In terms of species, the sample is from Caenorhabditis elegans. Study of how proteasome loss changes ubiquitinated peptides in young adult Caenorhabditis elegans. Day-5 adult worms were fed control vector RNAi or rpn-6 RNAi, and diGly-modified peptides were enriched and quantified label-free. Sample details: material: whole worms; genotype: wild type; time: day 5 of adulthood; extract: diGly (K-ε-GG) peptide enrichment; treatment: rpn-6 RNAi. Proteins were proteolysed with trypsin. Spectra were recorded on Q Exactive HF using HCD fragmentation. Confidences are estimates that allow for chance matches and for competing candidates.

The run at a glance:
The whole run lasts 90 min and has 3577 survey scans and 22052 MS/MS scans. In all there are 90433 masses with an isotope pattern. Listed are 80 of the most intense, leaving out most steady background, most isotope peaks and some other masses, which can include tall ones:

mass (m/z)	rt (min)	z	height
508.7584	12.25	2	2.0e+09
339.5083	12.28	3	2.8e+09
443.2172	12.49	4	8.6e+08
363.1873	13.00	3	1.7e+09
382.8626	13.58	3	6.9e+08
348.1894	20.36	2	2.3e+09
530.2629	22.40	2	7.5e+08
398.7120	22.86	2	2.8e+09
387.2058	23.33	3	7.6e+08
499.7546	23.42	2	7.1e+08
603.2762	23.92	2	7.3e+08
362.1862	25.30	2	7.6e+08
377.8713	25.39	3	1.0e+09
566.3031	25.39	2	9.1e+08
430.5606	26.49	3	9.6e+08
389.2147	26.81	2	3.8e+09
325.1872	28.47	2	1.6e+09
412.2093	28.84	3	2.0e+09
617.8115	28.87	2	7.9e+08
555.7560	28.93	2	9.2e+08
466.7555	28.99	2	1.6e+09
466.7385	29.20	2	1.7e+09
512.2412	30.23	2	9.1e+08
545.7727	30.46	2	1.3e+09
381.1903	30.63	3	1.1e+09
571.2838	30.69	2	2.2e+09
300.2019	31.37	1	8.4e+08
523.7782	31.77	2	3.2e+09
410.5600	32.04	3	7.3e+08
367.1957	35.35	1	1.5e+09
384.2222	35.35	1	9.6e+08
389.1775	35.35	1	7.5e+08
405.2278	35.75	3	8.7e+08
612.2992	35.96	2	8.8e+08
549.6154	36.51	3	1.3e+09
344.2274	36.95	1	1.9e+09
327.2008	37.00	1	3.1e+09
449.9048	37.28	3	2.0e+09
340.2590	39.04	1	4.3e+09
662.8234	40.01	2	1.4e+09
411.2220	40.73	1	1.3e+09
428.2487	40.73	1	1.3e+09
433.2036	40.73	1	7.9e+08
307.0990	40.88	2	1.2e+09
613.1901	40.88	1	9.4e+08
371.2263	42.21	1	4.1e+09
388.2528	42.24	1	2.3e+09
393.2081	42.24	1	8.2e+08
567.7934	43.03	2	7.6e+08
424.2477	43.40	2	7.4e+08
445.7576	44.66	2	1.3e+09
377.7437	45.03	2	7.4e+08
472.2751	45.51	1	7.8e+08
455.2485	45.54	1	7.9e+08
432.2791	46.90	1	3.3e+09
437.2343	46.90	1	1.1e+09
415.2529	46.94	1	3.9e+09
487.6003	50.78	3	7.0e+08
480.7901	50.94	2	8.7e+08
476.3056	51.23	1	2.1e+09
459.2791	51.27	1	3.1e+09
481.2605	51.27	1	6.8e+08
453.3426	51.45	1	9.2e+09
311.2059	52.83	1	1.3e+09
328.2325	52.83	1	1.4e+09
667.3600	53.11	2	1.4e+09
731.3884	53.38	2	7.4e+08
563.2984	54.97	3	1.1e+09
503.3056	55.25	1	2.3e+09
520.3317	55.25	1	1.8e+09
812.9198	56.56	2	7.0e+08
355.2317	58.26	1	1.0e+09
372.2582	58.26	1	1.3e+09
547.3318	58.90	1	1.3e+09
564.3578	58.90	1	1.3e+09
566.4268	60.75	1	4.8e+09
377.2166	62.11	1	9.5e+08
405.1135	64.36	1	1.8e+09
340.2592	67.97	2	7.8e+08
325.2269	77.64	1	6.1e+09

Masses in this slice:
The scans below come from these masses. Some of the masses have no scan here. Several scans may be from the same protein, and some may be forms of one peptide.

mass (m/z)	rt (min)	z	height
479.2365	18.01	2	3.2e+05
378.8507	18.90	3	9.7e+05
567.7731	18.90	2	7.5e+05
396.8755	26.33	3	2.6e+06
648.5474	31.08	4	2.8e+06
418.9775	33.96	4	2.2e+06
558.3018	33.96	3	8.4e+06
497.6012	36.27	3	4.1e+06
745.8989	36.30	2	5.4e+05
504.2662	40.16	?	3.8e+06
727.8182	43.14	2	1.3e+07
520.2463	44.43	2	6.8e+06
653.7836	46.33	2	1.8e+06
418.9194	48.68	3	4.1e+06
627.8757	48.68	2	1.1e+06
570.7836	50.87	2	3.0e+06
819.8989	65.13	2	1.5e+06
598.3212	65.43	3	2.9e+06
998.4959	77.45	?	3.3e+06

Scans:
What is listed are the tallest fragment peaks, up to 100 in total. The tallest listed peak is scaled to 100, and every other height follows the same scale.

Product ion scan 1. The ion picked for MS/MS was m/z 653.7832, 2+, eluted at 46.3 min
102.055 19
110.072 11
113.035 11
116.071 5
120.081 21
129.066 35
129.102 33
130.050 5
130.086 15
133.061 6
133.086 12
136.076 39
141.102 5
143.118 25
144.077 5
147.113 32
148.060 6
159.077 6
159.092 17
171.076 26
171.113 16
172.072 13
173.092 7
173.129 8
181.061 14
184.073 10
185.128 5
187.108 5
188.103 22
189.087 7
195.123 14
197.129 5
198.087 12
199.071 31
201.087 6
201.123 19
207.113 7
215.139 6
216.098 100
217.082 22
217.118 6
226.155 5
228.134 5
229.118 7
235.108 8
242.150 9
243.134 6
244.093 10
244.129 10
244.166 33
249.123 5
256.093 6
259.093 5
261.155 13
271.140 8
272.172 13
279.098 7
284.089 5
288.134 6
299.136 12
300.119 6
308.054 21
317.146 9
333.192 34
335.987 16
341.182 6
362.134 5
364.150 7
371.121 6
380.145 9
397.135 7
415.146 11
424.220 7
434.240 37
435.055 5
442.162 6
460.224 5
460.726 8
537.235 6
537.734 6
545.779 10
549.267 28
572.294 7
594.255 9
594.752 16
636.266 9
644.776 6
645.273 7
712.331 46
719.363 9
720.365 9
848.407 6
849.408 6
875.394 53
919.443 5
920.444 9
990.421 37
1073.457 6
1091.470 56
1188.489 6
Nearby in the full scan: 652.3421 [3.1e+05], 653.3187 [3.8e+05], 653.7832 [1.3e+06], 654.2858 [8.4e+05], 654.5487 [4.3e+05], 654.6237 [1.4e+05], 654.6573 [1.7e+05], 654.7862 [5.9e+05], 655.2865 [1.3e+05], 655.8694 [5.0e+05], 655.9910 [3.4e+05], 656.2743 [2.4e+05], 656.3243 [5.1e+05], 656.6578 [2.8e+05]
Proposed sequence: TNTDYYDTWK - very strong, 99%
From: VWFA domain-containing protein (CELE_T19D12.4, O76836)
Annotated peaks: 129.10 [y1-H2O+], 130.09 [y1-NH3+], 136.08 [immonium Y], 147.11 [y1+], 159.09 [immonium W], 188.10 [a2+], 189.09 [int. TD-CO], 198.09 [b2-H2O+], 199.07 [b2-NH3+], 216.10 [b2+], 217.08 [int. TD], 279.10 [int. DY], 288.13 [int. TW], 299.14 [b3-H2O+], 300.12 [b3-NH3+], 317.15 [b3+], 333.19 [y2+], 362.13 [int. TDY-H2O], 380.15 [int. TDY], 415.15 [b4-NH3+], 434.24 [y3+], 442.16 [int. DYY], 537.24 [y8-H2O++], 537.73 [y8-H2O++ M+1], 549.27 [y4+], 594.26 [y9-H2O++], 594.75 [y9-NH3++], 644.78 [p-H2O++], 645.27 [p-NH3++], 712.33 [y5+], 875.39 [y6+], 990.42 [y7+], 1073.46 [y8-H2O+], 1091.47 [y8+], 1188.49 [y9-NH3+]

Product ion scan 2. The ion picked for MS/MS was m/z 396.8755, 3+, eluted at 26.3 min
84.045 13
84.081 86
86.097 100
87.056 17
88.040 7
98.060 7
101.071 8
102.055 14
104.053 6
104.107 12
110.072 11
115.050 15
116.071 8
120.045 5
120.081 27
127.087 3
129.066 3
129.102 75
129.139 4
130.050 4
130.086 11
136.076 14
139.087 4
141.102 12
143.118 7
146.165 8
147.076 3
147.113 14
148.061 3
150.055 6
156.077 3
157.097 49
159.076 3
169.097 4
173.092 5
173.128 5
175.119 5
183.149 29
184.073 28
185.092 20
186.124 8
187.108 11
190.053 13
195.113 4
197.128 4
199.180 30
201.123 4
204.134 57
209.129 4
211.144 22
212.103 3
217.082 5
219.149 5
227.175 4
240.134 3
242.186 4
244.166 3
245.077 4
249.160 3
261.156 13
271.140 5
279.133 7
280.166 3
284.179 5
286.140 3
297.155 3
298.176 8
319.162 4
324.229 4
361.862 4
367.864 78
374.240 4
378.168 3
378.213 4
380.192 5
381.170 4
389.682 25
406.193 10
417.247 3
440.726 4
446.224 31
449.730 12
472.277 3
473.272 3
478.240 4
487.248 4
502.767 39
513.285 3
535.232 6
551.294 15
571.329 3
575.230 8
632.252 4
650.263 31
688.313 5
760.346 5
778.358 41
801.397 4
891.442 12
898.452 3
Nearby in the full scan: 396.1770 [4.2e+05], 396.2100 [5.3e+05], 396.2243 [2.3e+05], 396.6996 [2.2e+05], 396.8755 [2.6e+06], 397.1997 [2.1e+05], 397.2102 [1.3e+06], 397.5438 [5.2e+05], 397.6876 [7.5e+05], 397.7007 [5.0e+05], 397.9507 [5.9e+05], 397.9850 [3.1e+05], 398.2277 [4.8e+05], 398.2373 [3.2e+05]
Proposed sequence: SPLIKDESDGK - very strong, 99%
From: SHSP domain-containing protein (hsp-25, Q17849)
Annotated peaks: 84.05 [immonium E-H2O], 84.08 [immonium K-NH3], 86.10 [immonium L/I], 88.04 [immonium D], 102.06 [immonium E], 129.10 [y1-H2O+], 130.09 [y1-NH3+], 147.11 [y1+], 157.10 [a2+], 185.09 [b2+], 186.12 [y2-H2O+], 187.11 [y2-NH3+], 204.13 [y2+], 280.17 [b3-H2O+], 298.18 [b3+], 319.16 [y3+], 324.23 [int. PLI], 367.86 [y10+++], 381.17 [y7-NH3++], 389.68 [y7++], 406.19 [y4+], 446.22 [y8++], 502.77 [y9++], 535.23 [y5+], 551.29 [y10++], 632.25 [y6-H2O+], 650.26 [y6+], 760.35 [y7-H2O+], 778.36 [y7+], 891.44 [y8+]

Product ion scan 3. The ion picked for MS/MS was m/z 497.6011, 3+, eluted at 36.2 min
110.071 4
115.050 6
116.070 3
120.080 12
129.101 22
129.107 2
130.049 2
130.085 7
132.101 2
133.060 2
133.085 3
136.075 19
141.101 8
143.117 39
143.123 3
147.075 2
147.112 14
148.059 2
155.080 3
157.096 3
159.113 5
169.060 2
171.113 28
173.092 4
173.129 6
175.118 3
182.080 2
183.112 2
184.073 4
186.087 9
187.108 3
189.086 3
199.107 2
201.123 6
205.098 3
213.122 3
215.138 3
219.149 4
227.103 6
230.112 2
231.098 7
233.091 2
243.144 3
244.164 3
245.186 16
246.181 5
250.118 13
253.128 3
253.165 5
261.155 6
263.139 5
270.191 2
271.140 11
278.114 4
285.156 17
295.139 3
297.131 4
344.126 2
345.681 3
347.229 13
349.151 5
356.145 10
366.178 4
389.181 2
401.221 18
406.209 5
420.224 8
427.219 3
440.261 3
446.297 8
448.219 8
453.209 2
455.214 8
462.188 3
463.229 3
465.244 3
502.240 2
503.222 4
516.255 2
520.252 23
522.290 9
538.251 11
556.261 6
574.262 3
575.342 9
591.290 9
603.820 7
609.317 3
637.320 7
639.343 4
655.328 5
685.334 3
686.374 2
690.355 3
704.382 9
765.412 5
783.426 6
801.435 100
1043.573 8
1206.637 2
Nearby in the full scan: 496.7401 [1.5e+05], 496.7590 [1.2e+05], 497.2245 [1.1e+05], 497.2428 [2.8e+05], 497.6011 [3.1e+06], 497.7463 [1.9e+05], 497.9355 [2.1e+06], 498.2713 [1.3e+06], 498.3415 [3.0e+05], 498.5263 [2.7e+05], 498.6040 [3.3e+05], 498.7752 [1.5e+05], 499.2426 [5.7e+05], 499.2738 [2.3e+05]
Proposed sequence: VANYK(gg)PEEVTVK - very strong, 99%
From: SHSP domain-containing protein (hsp-25, Q17849)
Annotated peaks: 129.10 [y1-H2O+], 130.09 [y1-NH3+], 136.08 [immonium Y], 143.12 [a2+], 147.11 [y1+], 171.11 [b2+], 173.13 [int. VT-CO], 183.11 [int. VT-H2O], 186.09 [int. AN], 199.11 [int. PE-CO], 201.12 [int. VT], 215.14 [y4-NH3++], 227.10 [int. PE], 246.18 [y2+], 250.12 [int. NY-CO], 278.11 [int. NY], 285.16 [b3+], 345.68 [b5++], 347.23 [y3+], 349.15 [int. ANY], 356.15 [int. PEE], 401.22 [y7++], 406.21 [int. YK(gg)], 420.22 [a4+], 446.30 [y4+], 448.22 [b4+], 455.21 [int. PEEV], 520.25 [int. NYK(gg)], 522.29 [y8++], 556.26 [int. PEEVT], 575.34 [y5+], 591.29 [int. ANYK(gg)], 603.82 [y9++], 655.33 [int. PEEVTV], 686.37 [y6-H2O+], 690.36 [b5+], 704.38 [y6+], 783.43 [y7-H2O+], 801.44 [y7+], 1043.57 [y8+], 1206.64 [y9+]

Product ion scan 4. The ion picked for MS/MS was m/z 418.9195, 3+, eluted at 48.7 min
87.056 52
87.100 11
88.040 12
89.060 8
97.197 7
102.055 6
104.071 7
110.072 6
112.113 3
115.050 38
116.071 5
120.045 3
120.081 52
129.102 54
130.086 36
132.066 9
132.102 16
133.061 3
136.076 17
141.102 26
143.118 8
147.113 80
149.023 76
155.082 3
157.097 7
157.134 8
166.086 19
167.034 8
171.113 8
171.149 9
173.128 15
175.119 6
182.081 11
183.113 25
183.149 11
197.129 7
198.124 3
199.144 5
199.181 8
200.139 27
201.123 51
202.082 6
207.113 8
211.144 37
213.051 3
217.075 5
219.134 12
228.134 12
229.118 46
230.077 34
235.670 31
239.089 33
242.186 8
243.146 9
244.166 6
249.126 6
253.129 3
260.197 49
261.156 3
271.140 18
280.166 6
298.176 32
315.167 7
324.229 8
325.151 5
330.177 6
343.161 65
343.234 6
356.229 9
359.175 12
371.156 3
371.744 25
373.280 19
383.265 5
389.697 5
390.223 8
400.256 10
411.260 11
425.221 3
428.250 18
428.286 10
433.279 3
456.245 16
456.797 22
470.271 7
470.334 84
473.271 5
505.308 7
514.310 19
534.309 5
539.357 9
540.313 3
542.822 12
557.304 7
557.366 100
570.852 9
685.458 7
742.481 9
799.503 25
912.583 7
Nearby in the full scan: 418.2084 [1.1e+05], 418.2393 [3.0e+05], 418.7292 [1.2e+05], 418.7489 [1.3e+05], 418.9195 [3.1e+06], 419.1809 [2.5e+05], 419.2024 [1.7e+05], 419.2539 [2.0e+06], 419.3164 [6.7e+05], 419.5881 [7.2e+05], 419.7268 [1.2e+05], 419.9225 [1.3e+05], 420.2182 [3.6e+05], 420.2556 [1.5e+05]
Proposed sequence: LDNLK(gg)SPLIK - very strong, 99%
From: SHSP domain-containing protein (hsp-25, Q17849)
Annotated peaks: 87.06 [immonium N], 88.04 [immonium D], 129.10 [y1-H2O+], 130.09 [y1-NH3+], 147.11 [y1+], 201.12 [a2+], 229.12 [b2+], 235.67 [y4++], 242.19 [y2-H2O+], 260.20 [y2+], 280.17 [int. SPL-H2O], 298.18 [int. SPL], 315.17 [a3+], 324.23 [int. PLI], 325.15 [b3-H2O+], 343.16 [b3+], 373.28 [y3+], 400.26 [y6++], 411.26 [int. SPLI], 428.25 [a4+], 456.25 [b4+], 456.80 [y7++], 470.27 [int. NLK(gg)], 470.33 [y4+], 505.31 [y8-NH3++], 539.36 [y5-H2O+], 540.31 [int. LK(gg)SP], 557.30 [int. NLK(gg)S], 557.37 [y5+], 799.50 [y6+], 912.58 [y7+]

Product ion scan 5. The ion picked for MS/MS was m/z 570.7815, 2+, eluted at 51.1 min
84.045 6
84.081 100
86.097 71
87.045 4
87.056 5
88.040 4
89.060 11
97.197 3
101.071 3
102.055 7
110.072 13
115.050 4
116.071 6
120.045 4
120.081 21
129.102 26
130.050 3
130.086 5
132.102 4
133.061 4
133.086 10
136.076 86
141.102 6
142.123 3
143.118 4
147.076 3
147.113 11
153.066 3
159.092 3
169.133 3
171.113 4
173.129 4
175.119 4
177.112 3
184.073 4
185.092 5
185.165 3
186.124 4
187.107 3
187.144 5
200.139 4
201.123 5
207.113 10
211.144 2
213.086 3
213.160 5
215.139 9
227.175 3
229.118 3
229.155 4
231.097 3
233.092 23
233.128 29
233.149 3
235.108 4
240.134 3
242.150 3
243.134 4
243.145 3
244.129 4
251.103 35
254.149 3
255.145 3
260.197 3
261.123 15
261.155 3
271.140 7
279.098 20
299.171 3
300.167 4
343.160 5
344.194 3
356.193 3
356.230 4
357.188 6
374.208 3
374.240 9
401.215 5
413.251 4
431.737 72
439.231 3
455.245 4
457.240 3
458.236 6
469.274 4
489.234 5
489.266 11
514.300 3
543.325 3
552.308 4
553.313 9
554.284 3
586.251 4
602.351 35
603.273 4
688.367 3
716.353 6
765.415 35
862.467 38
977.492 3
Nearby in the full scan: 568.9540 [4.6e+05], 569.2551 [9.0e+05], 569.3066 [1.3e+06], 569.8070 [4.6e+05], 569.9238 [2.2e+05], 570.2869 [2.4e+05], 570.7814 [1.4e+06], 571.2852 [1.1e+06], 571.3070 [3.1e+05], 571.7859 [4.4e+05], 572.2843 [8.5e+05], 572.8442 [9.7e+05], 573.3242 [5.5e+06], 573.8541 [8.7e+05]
Proposed sequence: YDPYLDNLK - very strong, 99%
From: SHSP domain-containing protein (hsp-25, Q17849)
Annotated peaks: 84.08 [immonium K-NH3], 86.10 [immonium L/I], 87.06 [immonium N], 88.04 [immonium D], 129.10 [y1-H2O+], 130.09 [y1-NH3+], 136.08 [immonium Y], 147.11 [y1+], 185.09 [int. DP-CO], 201.12 [int. LD-CO], 213.09 [int. DP], 229.12 [int. LD], 233.13 [int. PY-CO], 251.10 [a2+], 260.20 [y2+], 261.12 [int. PY], 279.10 [b2+], 343.16 [int. LDN], 356.23 [y3-H2O+], 374.21 [y6-H2O++], 374.24 [y3+], 431.74 [y7++], 489.23 [int. DPYL], 489.27 [y4+], 602.35 [y5+], 603.27 [int. PYLDN], 765.42 [y6+], 862.47 [y7+], 977.49 [y8+]

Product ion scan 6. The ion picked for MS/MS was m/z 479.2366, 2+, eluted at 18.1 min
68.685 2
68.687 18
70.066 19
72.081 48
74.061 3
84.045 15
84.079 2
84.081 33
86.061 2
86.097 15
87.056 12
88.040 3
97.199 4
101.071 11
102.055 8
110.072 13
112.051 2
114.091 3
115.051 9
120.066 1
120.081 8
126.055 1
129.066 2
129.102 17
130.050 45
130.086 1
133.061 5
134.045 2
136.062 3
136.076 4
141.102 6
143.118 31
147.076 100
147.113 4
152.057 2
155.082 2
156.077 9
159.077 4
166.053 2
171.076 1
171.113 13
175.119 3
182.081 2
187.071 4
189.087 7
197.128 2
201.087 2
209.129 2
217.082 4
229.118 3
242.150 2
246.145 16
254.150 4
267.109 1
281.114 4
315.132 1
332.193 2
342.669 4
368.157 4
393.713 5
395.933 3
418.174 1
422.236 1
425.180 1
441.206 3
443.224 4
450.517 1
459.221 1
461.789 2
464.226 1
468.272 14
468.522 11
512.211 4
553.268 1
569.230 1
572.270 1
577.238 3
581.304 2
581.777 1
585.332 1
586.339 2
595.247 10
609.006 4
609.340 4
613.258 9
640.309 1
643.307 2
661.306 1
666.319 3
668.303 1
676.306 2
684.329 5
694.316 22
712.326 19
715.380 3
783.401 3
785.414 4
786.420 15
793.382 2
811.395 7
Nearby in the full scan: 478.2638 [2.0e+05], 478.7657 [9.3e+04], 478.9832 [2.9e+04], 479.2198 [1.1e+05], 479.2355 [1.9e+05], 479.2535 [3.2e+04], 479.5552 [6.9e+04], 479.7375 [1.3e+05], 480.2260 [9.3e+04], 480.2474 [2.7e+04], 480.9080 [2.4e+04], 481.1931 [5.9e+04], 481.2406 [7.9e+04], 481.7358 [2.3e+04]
Proposed sequence: TEHGSTVVQ - very strong, 99%
From: Probable citrate synthase, mitochondrial (cts-1, P34575)
Annotated peaks: 72.08 [immonium V], 74.06 [a1+], 84.05 [immonium E-H2O], 101.07 [immonium Q], 102.06 [immonium E], 110.07 [immonium H], 129.07 [y1-H2O+], 130.05 [y1-NH3+], 147.08 [y1+], 171.08 [int. ST-H2O], 189.09 [int. ST], 229.12 [y2-NH3+], 246.15 [y2+], 267.11 [int. EH], 368.16 [b3+], 425.18 [b4+], 512.21 [b5+], 595.25 [b6-H2O+], 613.26 [b6+], 684.33 [a7+], 694.32 [b7-H2O+], 712.33 [b7+], 783.40 [a8+], 793.38 [b8-H2O+], 811.40 [b8+]

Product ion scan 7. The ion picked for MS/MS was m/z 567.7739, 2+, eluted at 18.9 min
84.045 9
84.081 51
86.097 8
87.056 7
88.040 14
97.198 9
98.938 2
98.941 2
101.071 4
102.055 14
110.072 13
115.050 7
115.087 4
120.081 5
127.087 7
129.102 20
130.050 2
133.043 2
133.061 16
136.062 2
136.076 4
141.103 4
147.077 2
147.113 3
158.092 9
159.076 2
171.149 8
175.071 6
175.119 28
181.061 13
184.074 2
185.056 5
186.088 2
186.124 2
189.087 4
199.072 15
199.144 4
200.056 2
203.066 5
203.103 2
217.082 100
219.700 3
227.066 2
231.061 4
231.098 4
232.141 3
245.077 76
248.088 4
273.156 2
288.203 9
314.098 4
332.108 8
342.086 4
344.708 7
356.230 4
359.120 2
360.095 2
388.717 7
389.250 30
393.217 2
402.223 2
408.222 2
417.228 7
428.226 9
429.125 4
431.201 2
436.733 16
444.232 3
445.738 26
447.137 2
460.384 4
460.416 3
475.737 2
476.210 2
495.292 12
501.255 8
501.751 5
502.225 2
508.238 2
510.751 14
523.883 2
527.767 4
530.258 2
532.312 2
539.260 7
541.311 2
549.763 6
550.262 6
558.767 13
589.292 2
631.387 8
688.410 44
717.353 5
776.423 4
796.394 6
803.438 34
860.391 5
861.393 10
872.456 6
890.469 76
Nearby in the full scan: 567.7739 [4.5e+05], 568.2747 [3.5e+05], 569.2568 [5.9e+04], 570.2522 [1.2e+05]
Proposed sequence: DESDGK(gg)TLR - very strong, 99%
From: SHSP domain-containing protein (hsp-25, Q17849)
Annotated peaks: 84.05 [immonium E-H2O], 86.10 [immonium L/I], 88.04 [a1+], 102.06 [immonium E], 158.09 [y1-NH3+], 175.07 [int. SD-CO], 175.12 [y1+], 185.06 [int. SD-H2O], 203.07 [int. SD], 217.08 [a2+], 227.07 [b2-H2O+], 245.08 [b2+], 288.20 [y2+], 314.10 [b3-H2O+], 332.11 [b3+], 344.71 [y5++], 389.25 [y3+], 393.22 [y6-H2O++], 402.22 [y6++], 429.13 [b4-H2O+], 436.73 [y7-H2O++], 445.74 [y7++], 447.14 [b4+], 501.26 [y8-H2O++], 501.75 [y8-NH3++], 502.23 [int. SDGK(gg)], 558.77 [p-H2O++], 631.39 [y4+], 688.41 [y5+], 803.44 [y6+], 872.46 [y7-H2O+], 890.47 [y7+]

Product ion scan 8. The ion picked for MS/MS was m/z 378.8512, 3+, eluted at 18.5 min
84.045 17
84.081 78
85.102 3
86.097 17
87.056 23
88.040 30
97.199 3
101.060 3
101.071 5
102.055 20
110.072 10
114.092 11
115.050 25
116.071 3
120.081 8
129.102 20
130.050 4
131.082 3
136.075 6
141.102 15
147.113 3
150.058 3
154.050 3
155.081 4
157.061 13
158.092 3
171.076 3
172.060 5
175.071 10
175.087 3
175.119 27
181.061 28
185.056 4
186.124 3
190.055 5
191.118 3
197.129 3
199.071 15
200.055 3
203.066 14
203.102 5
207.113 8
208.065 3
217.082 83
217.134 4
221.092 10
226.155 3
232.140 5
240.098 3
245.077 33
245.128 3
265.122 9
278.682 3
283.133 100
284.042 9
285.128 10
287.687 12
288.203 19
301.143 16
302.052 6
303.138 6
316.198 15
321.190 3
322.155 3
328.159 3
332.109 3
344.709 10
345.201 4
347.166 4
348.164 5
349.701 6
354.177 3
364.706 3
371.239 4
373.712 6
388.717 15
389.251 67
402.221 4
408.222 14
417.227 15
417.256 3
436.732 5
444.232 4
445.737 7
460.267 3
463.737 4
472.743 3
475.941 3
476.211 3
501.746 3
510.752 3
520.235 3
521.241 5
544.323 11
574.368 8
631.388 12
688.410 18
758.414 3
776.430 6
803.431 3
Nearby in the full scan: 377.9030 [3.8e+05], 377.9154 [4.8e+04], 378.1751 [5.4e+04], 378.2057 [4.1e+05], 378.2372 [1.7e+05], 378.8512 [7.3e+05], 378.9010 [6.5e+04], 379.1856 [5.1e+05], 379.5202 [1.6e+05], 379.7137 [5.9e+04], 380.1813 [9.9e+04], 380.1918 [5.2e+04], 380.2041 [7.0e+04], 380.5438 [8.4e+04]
Same neutral mass as scan 7, at another charge and at about the same time. Recurring here: that scan's y2+, y3+, y4+, y5+, y5++, y6+, y6++ and y7++.
Proposed sequence: DESDGK(gg)TLR - very strong, 99%
From: SHSP domain-containing protein (hsp-25, Q17849)
Annotated peaks: 84.05 [immonium E-H2O], 86.10 [immonium L/I], 88.04 [a1+], 102.06 [immonium E], 158.09 [y1-NH3+], 175.12 [y1+], 186.12 [y3-H2O++], 217.08 [a2+], 245.08 [b2+], 288.20 [y2+], 316.20 [y4++], 332.11 [b3+], 344.71 [y5++], 371.24 [y3-H2O+], 389.25 [y3+], 402.22 [y6++], 436.73 [y7-H2O++], 445.74 [y7++], 501.75 [y8-NH3++], 631.39 [y4+], 688.41 [y5+], 803.43 [y6+]

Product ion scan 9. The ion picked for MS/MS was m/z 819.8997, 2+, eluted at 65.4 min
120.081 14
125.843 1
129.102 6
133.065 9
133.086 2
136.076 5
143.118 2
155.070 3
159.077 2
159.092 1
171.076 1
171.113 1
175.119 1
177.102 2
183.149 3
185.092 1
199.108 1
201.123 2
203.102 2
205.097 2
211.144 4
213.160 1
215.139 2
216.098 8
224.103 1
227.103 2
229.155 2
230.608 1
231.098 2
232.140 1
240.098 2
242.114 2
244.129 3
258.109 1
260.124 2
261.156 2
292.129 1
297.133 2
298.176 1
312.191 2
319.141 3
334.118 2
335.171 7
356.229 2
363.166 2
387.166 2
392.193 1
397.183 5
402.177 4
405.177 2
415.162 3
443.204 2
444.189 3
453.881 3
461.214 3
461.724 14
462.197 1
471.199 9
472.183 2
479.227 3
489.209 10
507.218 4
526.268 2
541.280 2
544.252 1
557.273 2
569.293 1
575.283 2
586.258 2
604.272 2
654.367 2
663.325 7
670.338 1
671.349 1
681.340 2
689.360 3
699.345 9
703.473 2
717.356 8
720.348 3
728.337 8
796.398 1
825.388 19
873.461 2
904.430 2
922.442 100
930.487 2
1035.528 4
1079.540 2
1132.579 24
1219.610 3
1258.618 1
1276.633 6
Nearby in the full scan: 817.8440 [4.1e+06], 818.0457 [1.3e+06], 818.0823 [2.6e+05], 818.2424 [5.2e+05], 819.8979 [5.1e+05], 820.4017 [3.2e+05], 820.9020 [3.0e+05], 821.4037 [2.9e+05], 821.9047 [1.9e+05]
Proposed sequence: TGGFGSPLPPPSFHGPS - very strong, 99%
From: SHSP domain-containing protein (hsp-25, Q17849)
Annotated peaks: 120.08 [immonium F], 159.08 [b2+], 177.10 [int. GF-CO], 183.15 [int. PL-CO], 185.09 [y2-H2O+], 203.10 [y2+], 205.10 [int. GF], 211.14 [int. PL], 216.10 [b3+], 242.11 [y3-H2O+], 260.12 [y3+], 292.13 [int. FGS], 298.18 [int. SPL], 319.14 [int. GGFG], 335.17 [a4+], 363.17 [b4+], 397.18 [y4+], 402.18 [b5-H2O+], 461.72 [y9++], 479.23 [a6+], 489.21 [b6-H2O+], 507.22 [b6+], 526.27 [int. PPPSF], 544.25 [y5+], 586.26 [b7-H2O+], 604.27 [b7+], 663.33 [int. PPPSFH], 681.34 [b14-H2O++], 689.36 [a8+], 699.35 [b8-H2O+], 717.36 [b8+], 728.34 [y7+], 796.40 [b9-H2O+], 825.39 [y8+], 904.43 [y9-H2O+], 922.44 [y9+], 1035.53 [y10+], 1132.58 [y11+], 1219.61 [y12+], 1258.62 [y13-H2O+], 1276.63 [y13+]

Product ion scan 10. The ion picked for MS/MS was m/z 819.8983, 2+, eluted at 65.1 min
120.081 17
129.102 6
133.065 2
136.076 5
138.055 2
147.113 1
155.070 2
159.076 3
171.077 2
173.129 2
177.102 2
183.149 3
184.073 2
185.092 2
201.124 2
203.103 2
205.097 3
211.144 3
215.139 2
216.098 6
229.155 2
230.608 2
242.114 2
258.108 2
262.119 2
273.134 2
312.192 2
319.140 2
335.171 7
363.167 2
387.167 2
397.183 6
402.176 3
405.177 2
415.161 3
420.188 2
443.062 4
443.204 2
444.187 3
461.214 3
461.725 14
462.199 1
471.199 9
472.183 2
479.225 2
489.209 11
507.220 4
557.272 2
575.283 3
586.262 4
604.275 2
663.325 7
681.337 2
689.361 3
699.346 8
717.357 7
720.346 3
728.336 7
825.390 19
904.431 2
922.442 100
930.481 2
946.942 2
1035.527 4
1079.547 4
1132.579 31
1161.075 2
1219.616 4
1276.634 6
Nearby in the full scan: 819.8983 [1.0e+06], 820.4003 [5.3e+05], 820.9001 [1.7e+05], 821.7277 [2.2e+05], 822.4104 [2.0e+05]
Same precursor as scan 9 and at about the same time. Shared peaks include that scan's y7+, y8+, y9+, y9++, y10+, y11+, y12+ and y13+.
Proposed sequence: TGGFGSPLPPPSFHGPS - very strong, 99%
From: SHSP domain-containing protein (hsp-25, Q17849)
Annotated peaks: 120.08 [immonium F], 159.08 [b2+], 177.10 [int. GF-CO], 183.15 [int. PL-CO], 185.09 [y2-H2O+], 203.10 [y2+], 205.10 [int. GF], 211.14 [int. PL], 216.10 [b3+], 242.11 [y3-H2O+], 262.12 [int. GGF], 319.14 [int. GGFG], 335.17 [a4+], 363.17 [b4+], 397.18 [y4+], 402.18 [b5-H2O+], 420.19 [b5+], 461.73 [y9++], 479.23 [a6+], 489.21 [b6-H2O+], 507.22 [b6+], 586.26 [b7-H2O+], 604.28 [b7+], 663.33 [int. PPPSFH], 681.34 [b14-H2O++], 689.36 [a8+], 699.35 [b8-H2O+], 717.36 [b8+], 728.34 [y7+], 825.39 [y8+], 904.43 [y9-H2O+], 922.44 [y9+], 1035.53 [y10+], 1132.58 [y11+], 1219.62 [y12+], 1276.63 [y13+]

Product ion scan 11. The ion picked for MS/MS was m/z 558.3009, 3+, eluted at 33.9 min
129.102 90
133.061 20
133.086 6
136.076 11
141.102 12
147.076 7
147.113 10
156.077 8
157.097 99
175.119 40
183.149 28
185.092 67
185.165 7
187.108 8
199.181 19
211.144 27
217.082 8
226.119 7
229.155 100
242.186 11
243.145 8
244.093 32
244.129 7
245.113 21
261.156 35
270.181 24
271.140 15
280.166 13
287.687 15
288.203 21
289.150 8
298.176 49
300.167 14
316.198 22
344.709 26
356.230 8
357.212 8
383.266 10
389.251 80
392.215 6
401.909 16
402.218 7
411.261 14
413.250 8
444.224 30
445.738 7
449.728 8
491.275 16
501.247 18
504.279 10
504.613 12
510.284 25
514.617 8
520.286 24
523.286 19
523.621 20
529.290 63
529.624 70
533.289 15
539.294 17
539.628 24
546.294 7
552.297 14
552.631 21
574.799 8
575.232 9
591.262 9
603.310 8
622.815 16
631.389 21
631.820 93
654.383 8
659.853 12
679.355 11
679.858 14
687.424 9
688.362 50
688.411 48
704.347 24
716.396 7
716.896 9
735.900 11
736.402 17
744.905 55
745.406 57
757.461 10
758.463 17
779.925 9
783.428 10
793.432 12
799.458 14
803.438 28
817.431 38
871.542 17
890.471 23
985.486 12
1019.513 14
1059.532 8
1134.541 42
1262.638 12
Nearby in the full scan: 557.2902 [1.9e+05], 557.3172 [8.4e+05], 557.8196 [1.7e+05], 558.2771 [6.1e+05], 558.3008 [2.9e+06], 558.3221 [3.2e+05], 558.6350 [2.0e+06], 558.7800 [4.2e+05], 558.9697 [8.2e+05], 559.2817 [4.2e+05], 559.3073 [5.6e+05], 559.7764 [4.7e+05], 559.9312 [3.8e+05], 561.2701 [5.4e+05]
Compared with scan 7, this peptide measures about 538.35 Da heavier. The peaks in common include scan 7's y3+, y4+, y5+, y5++, y6+, y6++, y7+ and y7++. Moved by the same mass: that scan's b2+ to 783.43 (b7+ here), b4+ to 985.49 (b9+ here).
Proposed sequence: SPLIKDESDGK(gg)TLR - very strong, 99%
From: SHSP domain-containing protein (hsp-25, Q17849)
Annotated peaks: 157.10 [a2+], 175.12 [y1+], 183.15 [int. PL-CO], 185.09 [b2+], 211.14 [int. PL], 217.08 [int. ES], 242.19 [int. IK], 244.13 [int. KD], 270.18 [b5++], 280.17 [b3-H2O+], 288.20 [y2+], 298.18 [b3+], 300.17 [int. GK(gg)], 316.20 [y4++], 344.71 [y5++], 357.21 [int. IKD], 383.27 [a4+], 389.25 [y3+], 392.22 [b7++], 402.22 [y6++], 411.26 [b4+], 445.74 [y7++], 529.29 [y13+++], 529.62 [y13+++ M+1], 552.30 [p-H2O+++], 552.63 [p-H2O+++ M+1], 622.82 [y10-H2O++], 631.39 [y4+], 631.82 [y10++], 654.38 [b6+], 679.36 [y11-H2O++], 679.86 [y11-H2O++ M+1], 688.36 [y11++], 688.41 [y5+], 735.90 [y12-H2O++], 736.40 [y12-H2O++ M+1], 744.91 [y12++], 745.41 [y12++ M+1], 783.43 [b7+], 793.43 [y13++], 803.44 [y6+], 890.47 [y7+], 985.49 [b9+], 1019.51 [y8+], 1134.54 [y9+], 1262.64 [y10+]

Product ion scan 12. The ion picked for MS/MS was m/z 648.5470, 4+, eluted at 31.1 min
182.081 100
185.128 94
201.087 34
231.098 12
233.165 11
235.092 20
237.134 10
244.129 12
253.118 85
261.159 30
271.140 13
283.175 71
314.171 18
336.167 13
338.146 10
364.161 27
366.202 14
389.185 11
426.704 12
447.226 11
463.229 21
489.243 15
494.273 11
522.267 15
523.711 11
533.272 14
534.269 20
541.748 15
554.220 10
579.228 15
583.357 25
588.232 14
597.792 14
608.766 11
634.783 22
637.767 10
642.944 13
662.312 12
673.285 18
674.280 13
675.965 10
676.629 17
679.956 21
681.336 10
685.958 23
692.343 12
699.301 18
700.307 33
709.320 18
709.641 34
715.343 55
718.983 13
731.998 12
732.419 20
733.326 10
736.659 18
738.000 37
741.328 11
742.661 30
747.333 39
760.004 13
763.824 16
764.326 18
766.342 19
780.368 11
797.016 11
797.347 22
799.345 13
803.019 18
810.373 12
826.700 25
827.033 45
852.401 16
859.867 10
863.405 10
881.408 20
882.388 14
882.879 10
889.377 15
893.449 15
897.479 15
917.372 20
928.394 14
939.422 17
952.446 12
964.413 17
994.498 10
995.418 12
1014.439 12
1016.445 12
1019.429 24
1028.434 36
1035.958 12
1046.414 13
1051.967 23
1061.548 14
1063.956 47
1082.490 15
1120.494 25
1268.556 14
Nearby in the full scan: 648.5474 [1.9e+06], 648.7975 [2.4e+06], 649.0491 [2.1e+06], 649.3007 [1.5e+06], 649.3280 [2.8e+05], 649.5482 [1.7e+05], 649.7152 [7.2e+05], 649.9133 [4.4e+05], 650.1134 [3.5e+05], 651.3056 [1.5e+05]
Proposed sequence: no confident match

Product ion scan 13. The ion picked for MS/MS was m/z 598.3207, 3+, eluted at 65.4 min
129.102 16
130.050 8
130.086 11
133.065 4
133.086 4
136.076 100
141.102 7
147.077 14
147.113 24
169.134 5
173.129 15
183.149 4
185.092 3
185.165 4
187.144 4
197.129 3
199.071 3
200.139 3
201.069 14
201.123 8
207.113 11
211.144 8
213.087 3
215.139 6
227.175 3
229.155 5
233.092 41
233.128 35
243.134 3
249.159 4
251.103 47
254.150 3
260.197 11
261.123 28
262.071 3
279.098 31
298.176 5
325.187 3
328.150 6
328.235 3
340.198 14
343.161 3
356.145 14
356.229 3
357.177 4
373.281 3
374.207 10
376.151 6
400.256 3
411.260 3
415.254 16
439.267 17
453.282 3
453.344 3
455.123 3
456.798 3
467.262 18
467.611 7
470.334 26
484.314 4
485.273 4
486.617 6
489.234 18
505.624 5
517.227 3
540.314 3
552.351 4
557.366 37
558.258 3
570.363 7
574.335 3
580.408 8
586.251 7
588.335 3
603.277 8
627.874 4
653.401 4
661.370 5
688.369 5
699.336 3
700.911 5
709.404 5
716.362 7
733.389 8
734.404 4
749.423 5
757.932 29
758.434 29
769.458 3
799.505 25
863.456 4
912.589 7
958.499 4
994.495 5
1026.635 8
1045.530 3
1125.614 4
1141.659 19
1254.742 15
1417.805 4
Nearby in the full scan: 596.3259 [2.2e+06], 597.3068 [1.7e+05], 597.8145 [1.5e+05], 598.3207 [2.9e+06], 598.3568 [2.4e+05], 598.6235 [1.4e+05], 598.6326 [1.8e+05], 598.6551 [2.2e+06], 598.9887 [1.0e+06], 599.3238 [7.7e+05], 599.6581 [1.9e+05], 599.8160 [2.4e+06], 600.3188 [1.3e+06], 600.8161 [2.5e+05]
Relative to scan 4, the neutral mass is about 538.20 Da heavier. Recurring here: that scan's y2+, y3+, y4+, y5+, y6+, y6++, y7+ and y7++.
Proposed sequence: YDPYLDNLK(gg)SPLIK - very strong, 99%
From: SHSP domain-containing protein (hsp-25, Q17849)
Annotated peaks: 129.10 [y1-H2O+], 130.09 [y1-NH3+], 136.08 [immonium Y], 147.11 [y1+], 183.15 [int. PL-CO], 185.09 [int. SP], 187.14 [y3++], 211.14 [int. PL], 213.09 [int. DP], 227.18 [int. LI], 233.13 [int. PY-CO], 251.10 [a2+], 260.20 [y2+], 261.12 [int. PY], 279.10 [b2+], 298.18 [int. SPL], 328.24 [int. LK(gg)-CO], 343.16 [int. LDN], 356.23 [int. LK(gg)], 373.28 [y3+], 374.21 [int. PYL], 376.15 [b3+], 400.26 [y6++], 411.26 [int. SPLI], 456.80 [y7++], 470.33 [y4+], 489.23 [int. DPYL], 505.62 [y12+++], 540.31 [int. LK(gg)SP], 557.37 [y5+], 603.28 [int. PYLDN], 627.87 [y10++], 709.40 [y11++], 716.36 [int. PYLDNL], 749.42 [y12-NH3++], 757.93 [y12++], 758.43 [y12++ M+1], 799.51 [y6+], 912.59 [y7+], 1026.64 [y8+], 1141.66 [y9+], 1254.74 [y10+], 1417.81 [y11+]

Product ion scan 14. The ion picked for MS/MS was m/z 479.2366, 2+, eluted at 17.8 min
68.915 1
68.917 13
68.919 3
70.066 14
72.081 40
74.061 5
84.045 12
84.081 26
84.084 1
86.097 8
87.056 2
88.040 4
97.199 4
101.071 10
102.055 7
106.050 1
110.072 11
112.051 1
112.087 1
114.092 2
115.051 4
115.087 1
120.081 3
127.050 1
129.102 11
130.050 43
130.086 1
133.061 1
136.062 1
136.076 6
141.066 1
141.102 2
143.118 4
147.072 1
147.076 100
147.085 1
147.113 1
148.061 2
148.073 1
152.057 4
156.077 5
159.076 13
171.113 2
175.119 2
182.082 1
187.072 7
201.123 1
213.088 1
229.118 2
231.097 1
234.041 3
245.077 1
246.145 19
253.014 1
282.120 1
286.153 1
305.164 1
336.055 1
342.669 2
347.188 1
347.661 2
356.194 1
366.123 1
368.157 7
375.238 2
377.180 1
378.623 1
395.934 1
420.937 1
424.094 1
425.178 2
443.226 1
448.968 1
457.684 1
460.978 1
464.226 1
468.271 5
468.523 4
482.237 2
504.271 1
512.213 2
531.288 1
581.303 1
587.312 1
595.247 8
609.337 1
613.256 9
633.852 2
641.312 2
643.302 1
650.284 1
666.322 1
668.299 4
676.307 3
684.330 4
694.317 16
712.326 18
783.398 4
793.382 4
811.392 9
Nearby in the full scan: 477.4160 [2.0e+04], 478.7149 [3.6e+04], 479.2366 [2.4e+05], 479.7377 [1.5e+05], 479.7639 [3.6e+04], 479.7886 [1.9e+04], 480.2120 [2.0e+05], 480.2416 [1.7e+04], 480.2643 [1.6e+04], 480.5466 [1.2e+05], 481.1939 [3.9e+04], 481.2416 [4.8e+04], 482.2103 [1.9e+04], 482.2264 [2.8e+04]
Same precursor as scan 6 and at about the same time. The peaks in common include scan 6's b3+, b4+, b5+, b6+, b7+, b8+, y1+ and y2+.
Proposed sequence: TEHGSTVVQ - very strong, 99%
From: Probable citrate synthase, mitochondrial (cts-1, P34575)
Annotated peaks: 72.08 [immonium V], 74.06 [a1+], 84.05 [immonium E-H2O], 101.07 [immonium Q], 102.06 [immonium E], 110.07 [immonium H], 130.05 [y1-NH3+], 147.08 [y1+], 201.12 [int. TV], 213.09 [b2-H2O+], 229.12 [y2-NH3+], 231.10 [b2+], 246.15 [y2+], 282.12 [int. HGS], 347.66 [b7-H2O++], 368.16 [b3+], 425.18 [b4+], 512.21 [b5+], 595.25 [b6-H2O+], 613.26 [b6+], 684.33 [a7+], 694.32 [b7-H2O+], 712.33 [b7+], 783.40 [a8+], 793.38 [b8-H2O+], 811.39 [b8+]

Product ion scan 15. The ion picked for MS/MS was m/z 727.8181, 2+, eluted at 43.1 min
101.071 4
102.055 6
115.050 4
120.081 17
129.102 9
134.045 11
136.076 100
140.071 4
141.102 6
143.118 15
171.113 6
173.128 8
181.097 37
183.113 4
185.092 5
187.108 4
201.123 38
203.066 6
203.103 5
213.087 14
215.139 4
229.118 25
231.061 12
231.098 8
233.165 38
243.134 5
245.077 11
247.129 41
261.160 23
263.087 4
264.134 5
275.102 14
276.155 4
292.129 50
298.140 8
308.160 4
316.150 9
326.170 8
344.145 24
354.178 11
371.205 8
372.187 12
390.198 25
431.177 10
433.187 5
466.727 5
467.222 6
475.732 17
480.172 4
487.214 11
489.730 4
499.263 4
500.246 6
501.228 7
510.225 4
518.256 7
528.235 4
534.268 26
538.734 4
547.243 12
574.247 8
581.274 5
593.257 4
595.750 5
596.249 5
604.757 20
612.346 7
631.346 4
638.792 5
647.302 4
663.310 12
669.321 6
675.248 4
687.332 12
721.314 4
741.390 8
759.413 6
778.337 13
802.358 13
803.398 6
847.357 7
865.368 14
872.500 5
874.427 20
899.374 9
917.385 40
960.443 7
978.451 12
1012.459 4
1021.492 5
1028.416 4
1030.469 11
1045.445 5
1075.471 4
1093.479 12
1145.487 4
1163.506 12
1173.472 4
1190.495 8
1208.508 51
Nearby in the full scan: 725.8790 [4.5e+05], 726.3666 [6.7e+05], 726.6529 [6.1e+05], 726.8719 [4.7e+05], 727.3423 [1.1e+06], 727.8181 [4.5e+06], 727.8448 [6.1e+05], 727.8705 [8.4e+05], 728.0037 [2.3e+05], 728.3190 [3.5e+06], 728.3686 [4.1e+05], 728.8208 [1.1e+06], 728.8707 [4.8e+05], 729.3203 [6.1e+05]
Proposed sequence: YQK(gg)EDSLDDLD - very strong, 99%
From: Transmembrane 9 superfamily member (CELE_Y41D4A.4, U4PBU4)
Annotated peaks: 101.07 [immonium Q], 102.06 [immonium E], 134.05 [y1+], 136.08 [immonium Y], 173.13 [int. SL-CO], 183.11 [int. SL-H2O], 201.12 [int. SL], 203.07 [int. DS], 229.12 [y2-H2O+], 231.06 [int. DD], 245.08 [int. ED], 247.13 [y2+], 264.13 [a2+], 275.10 [b2-NH3+], 292.13 [b2+], 298.14 [int. DSL-H2O], 316.15 [int. DSL], 344.15 [y3-H2O+], 354.18 [int. K(gg)E-H2O], 371.21 [int. QK(gg)], 372.19 [int. K(gg)E], 431.18 [int. DSLD], 433.19 [b6++], 487.21 [int. K(gg)ED], 489.73 [b7++], 500.25 [int. QK(gg)E], 534.27 [b3+], 538.73 [b8-NH3++], 547.24 [b8++], 574.25 [int. K(gg)EDS], 595.75 [b9-H2O++], 596.25 [b9-NH3++], 604.76 [b9++], 663.31 [b4+], 778.34 [b5+], 847.36 [b6-H2O+], 865.37 [b6+], 960.44 [b7-H2O+], 978.45 [b7+], 1075.47 [b8-H2O+], 1093.48 [b8+], 1145.49 [y9-H2O+], 1163.51 [y9+], 1190.50 [b9-H2O+], 1208.51 [b9+]

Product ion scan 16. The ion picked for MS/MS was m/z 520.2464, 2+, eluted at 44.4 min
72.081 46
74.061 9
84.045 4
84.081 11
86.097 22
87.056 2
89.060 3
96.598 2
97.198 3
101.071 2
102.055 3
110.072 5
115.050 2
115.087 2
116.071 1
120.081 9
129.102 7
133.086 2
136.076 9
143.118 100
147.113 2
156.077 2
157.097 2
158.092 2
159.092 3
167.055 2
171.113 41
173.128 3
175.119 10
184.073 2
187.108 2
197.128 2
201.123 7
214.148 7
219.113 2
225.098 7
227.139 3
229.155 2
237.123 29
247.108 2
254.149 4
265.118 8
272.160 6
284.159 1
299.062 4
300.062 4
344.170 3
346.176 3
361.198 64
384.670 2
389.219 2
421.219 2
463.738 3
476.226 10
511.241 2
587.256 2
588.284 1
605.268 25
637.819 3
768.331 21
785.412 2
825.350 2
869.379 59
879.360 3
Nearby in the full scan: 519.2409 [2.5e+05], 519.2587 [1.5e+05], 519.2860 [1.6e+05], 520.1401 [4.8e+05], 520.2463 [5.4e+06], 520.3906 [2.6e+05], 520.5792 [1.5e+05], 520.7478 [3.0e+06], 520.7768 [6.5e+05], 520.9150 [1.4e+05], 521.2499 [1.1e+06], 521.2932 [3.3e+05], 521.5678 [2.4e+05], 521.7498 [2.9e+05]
Proposed sequence: AVTYEDWR - very strong, 99%
From: VWFA domain-containing protein (CELE_T19D12.4, O76836)
Annotated peaks: 72.08 [immonium V], 74.06 [immonium T], 84.05 [immonium E-H2O], 102.06 [immonium E], 136.08 [immonium Y], 143.12 [a2+], 158.09 [y1-NH3+], 159.09 [immonium W], 171.11 [b2+], 173.13 [int. VT-CO], 175.12 [y1+], 201.12 [int. VT], 237.12 [int. TY-CO], 247.11 [int. TY-H2O], 254.15 [b3-H2O+], 265.12 [int. TY], 272.16 [b3+], 344.17 [y2-NH3+], 361.20 [y2+], 384.67 [y5++], 476.23 [y3+], 511.24 [p-H2O++], 587.26 [y4-H2O+], 605.27 [y4+], 768.33 [y5+], 869.38 [y6+]

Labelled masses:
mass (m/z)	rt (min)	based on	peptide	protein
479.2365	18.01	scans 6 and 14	TEHGSTVVQ	cts-1
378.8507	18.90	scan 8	DESDGK(gg)TLR	hsp-25
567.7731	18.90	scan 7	DESDGK(gg)TLR	hsp-25
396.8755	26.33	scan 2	SPLIKDESDGK	hsp-25
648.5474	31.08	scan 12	not assigned	-
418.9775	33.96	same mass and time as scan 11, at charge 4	SPLIKDESDGK(gg)TLR	hsp-25
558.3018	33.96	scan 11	SPLIKDESDGK(gg)TLR	hsp-25
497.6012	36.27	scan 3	VANYK(gg)PEEVTVK	hsp-25
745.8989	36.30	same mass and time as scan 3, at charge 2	VANYK(gg)PEEVTVK	hsp-25
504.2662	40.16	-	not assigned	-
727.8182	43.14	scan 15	YQK(gg)EDSLDDLD	Transmembrane 9 superfamily member (U4PBU4)
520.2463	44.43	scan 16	AVTYEDWR	VWFA domain-containing protein (O76836)
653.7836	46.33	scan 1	TNTDYYDTWK	VWFA domain-containing protein (O76836)
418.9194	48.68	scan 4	LDNLK(gg)SPLIK	hsp-25
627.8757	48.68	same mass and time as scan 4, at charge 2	LDNLK(gg)SPLIK	hsp-25
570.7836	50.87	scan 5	YDPYLDNLK	hsp-25
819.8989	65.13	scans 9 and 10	TGGFGSPLPPPSFHGPS	hsp-25
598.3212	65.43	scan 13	YDPYLDNLK(gg)SPLIK	hsp-25
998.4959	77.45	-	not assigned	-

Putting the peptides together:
- Scans 1 and 16: 2 peptides of VWFA domain-containing protein (CELE_T19D12.4, O76836). These scans cover residues 763-772 and 851-858 of its 1028 residues.
- Scans 2, 3, 4, 5, 7, 8, 9, 10, 11 and 13: 8 peptides of SHSP domain-containing protein (hsp-25, Q17849). These scans cover residues 93-109, 118-140 and 145-156 of its 219 residues.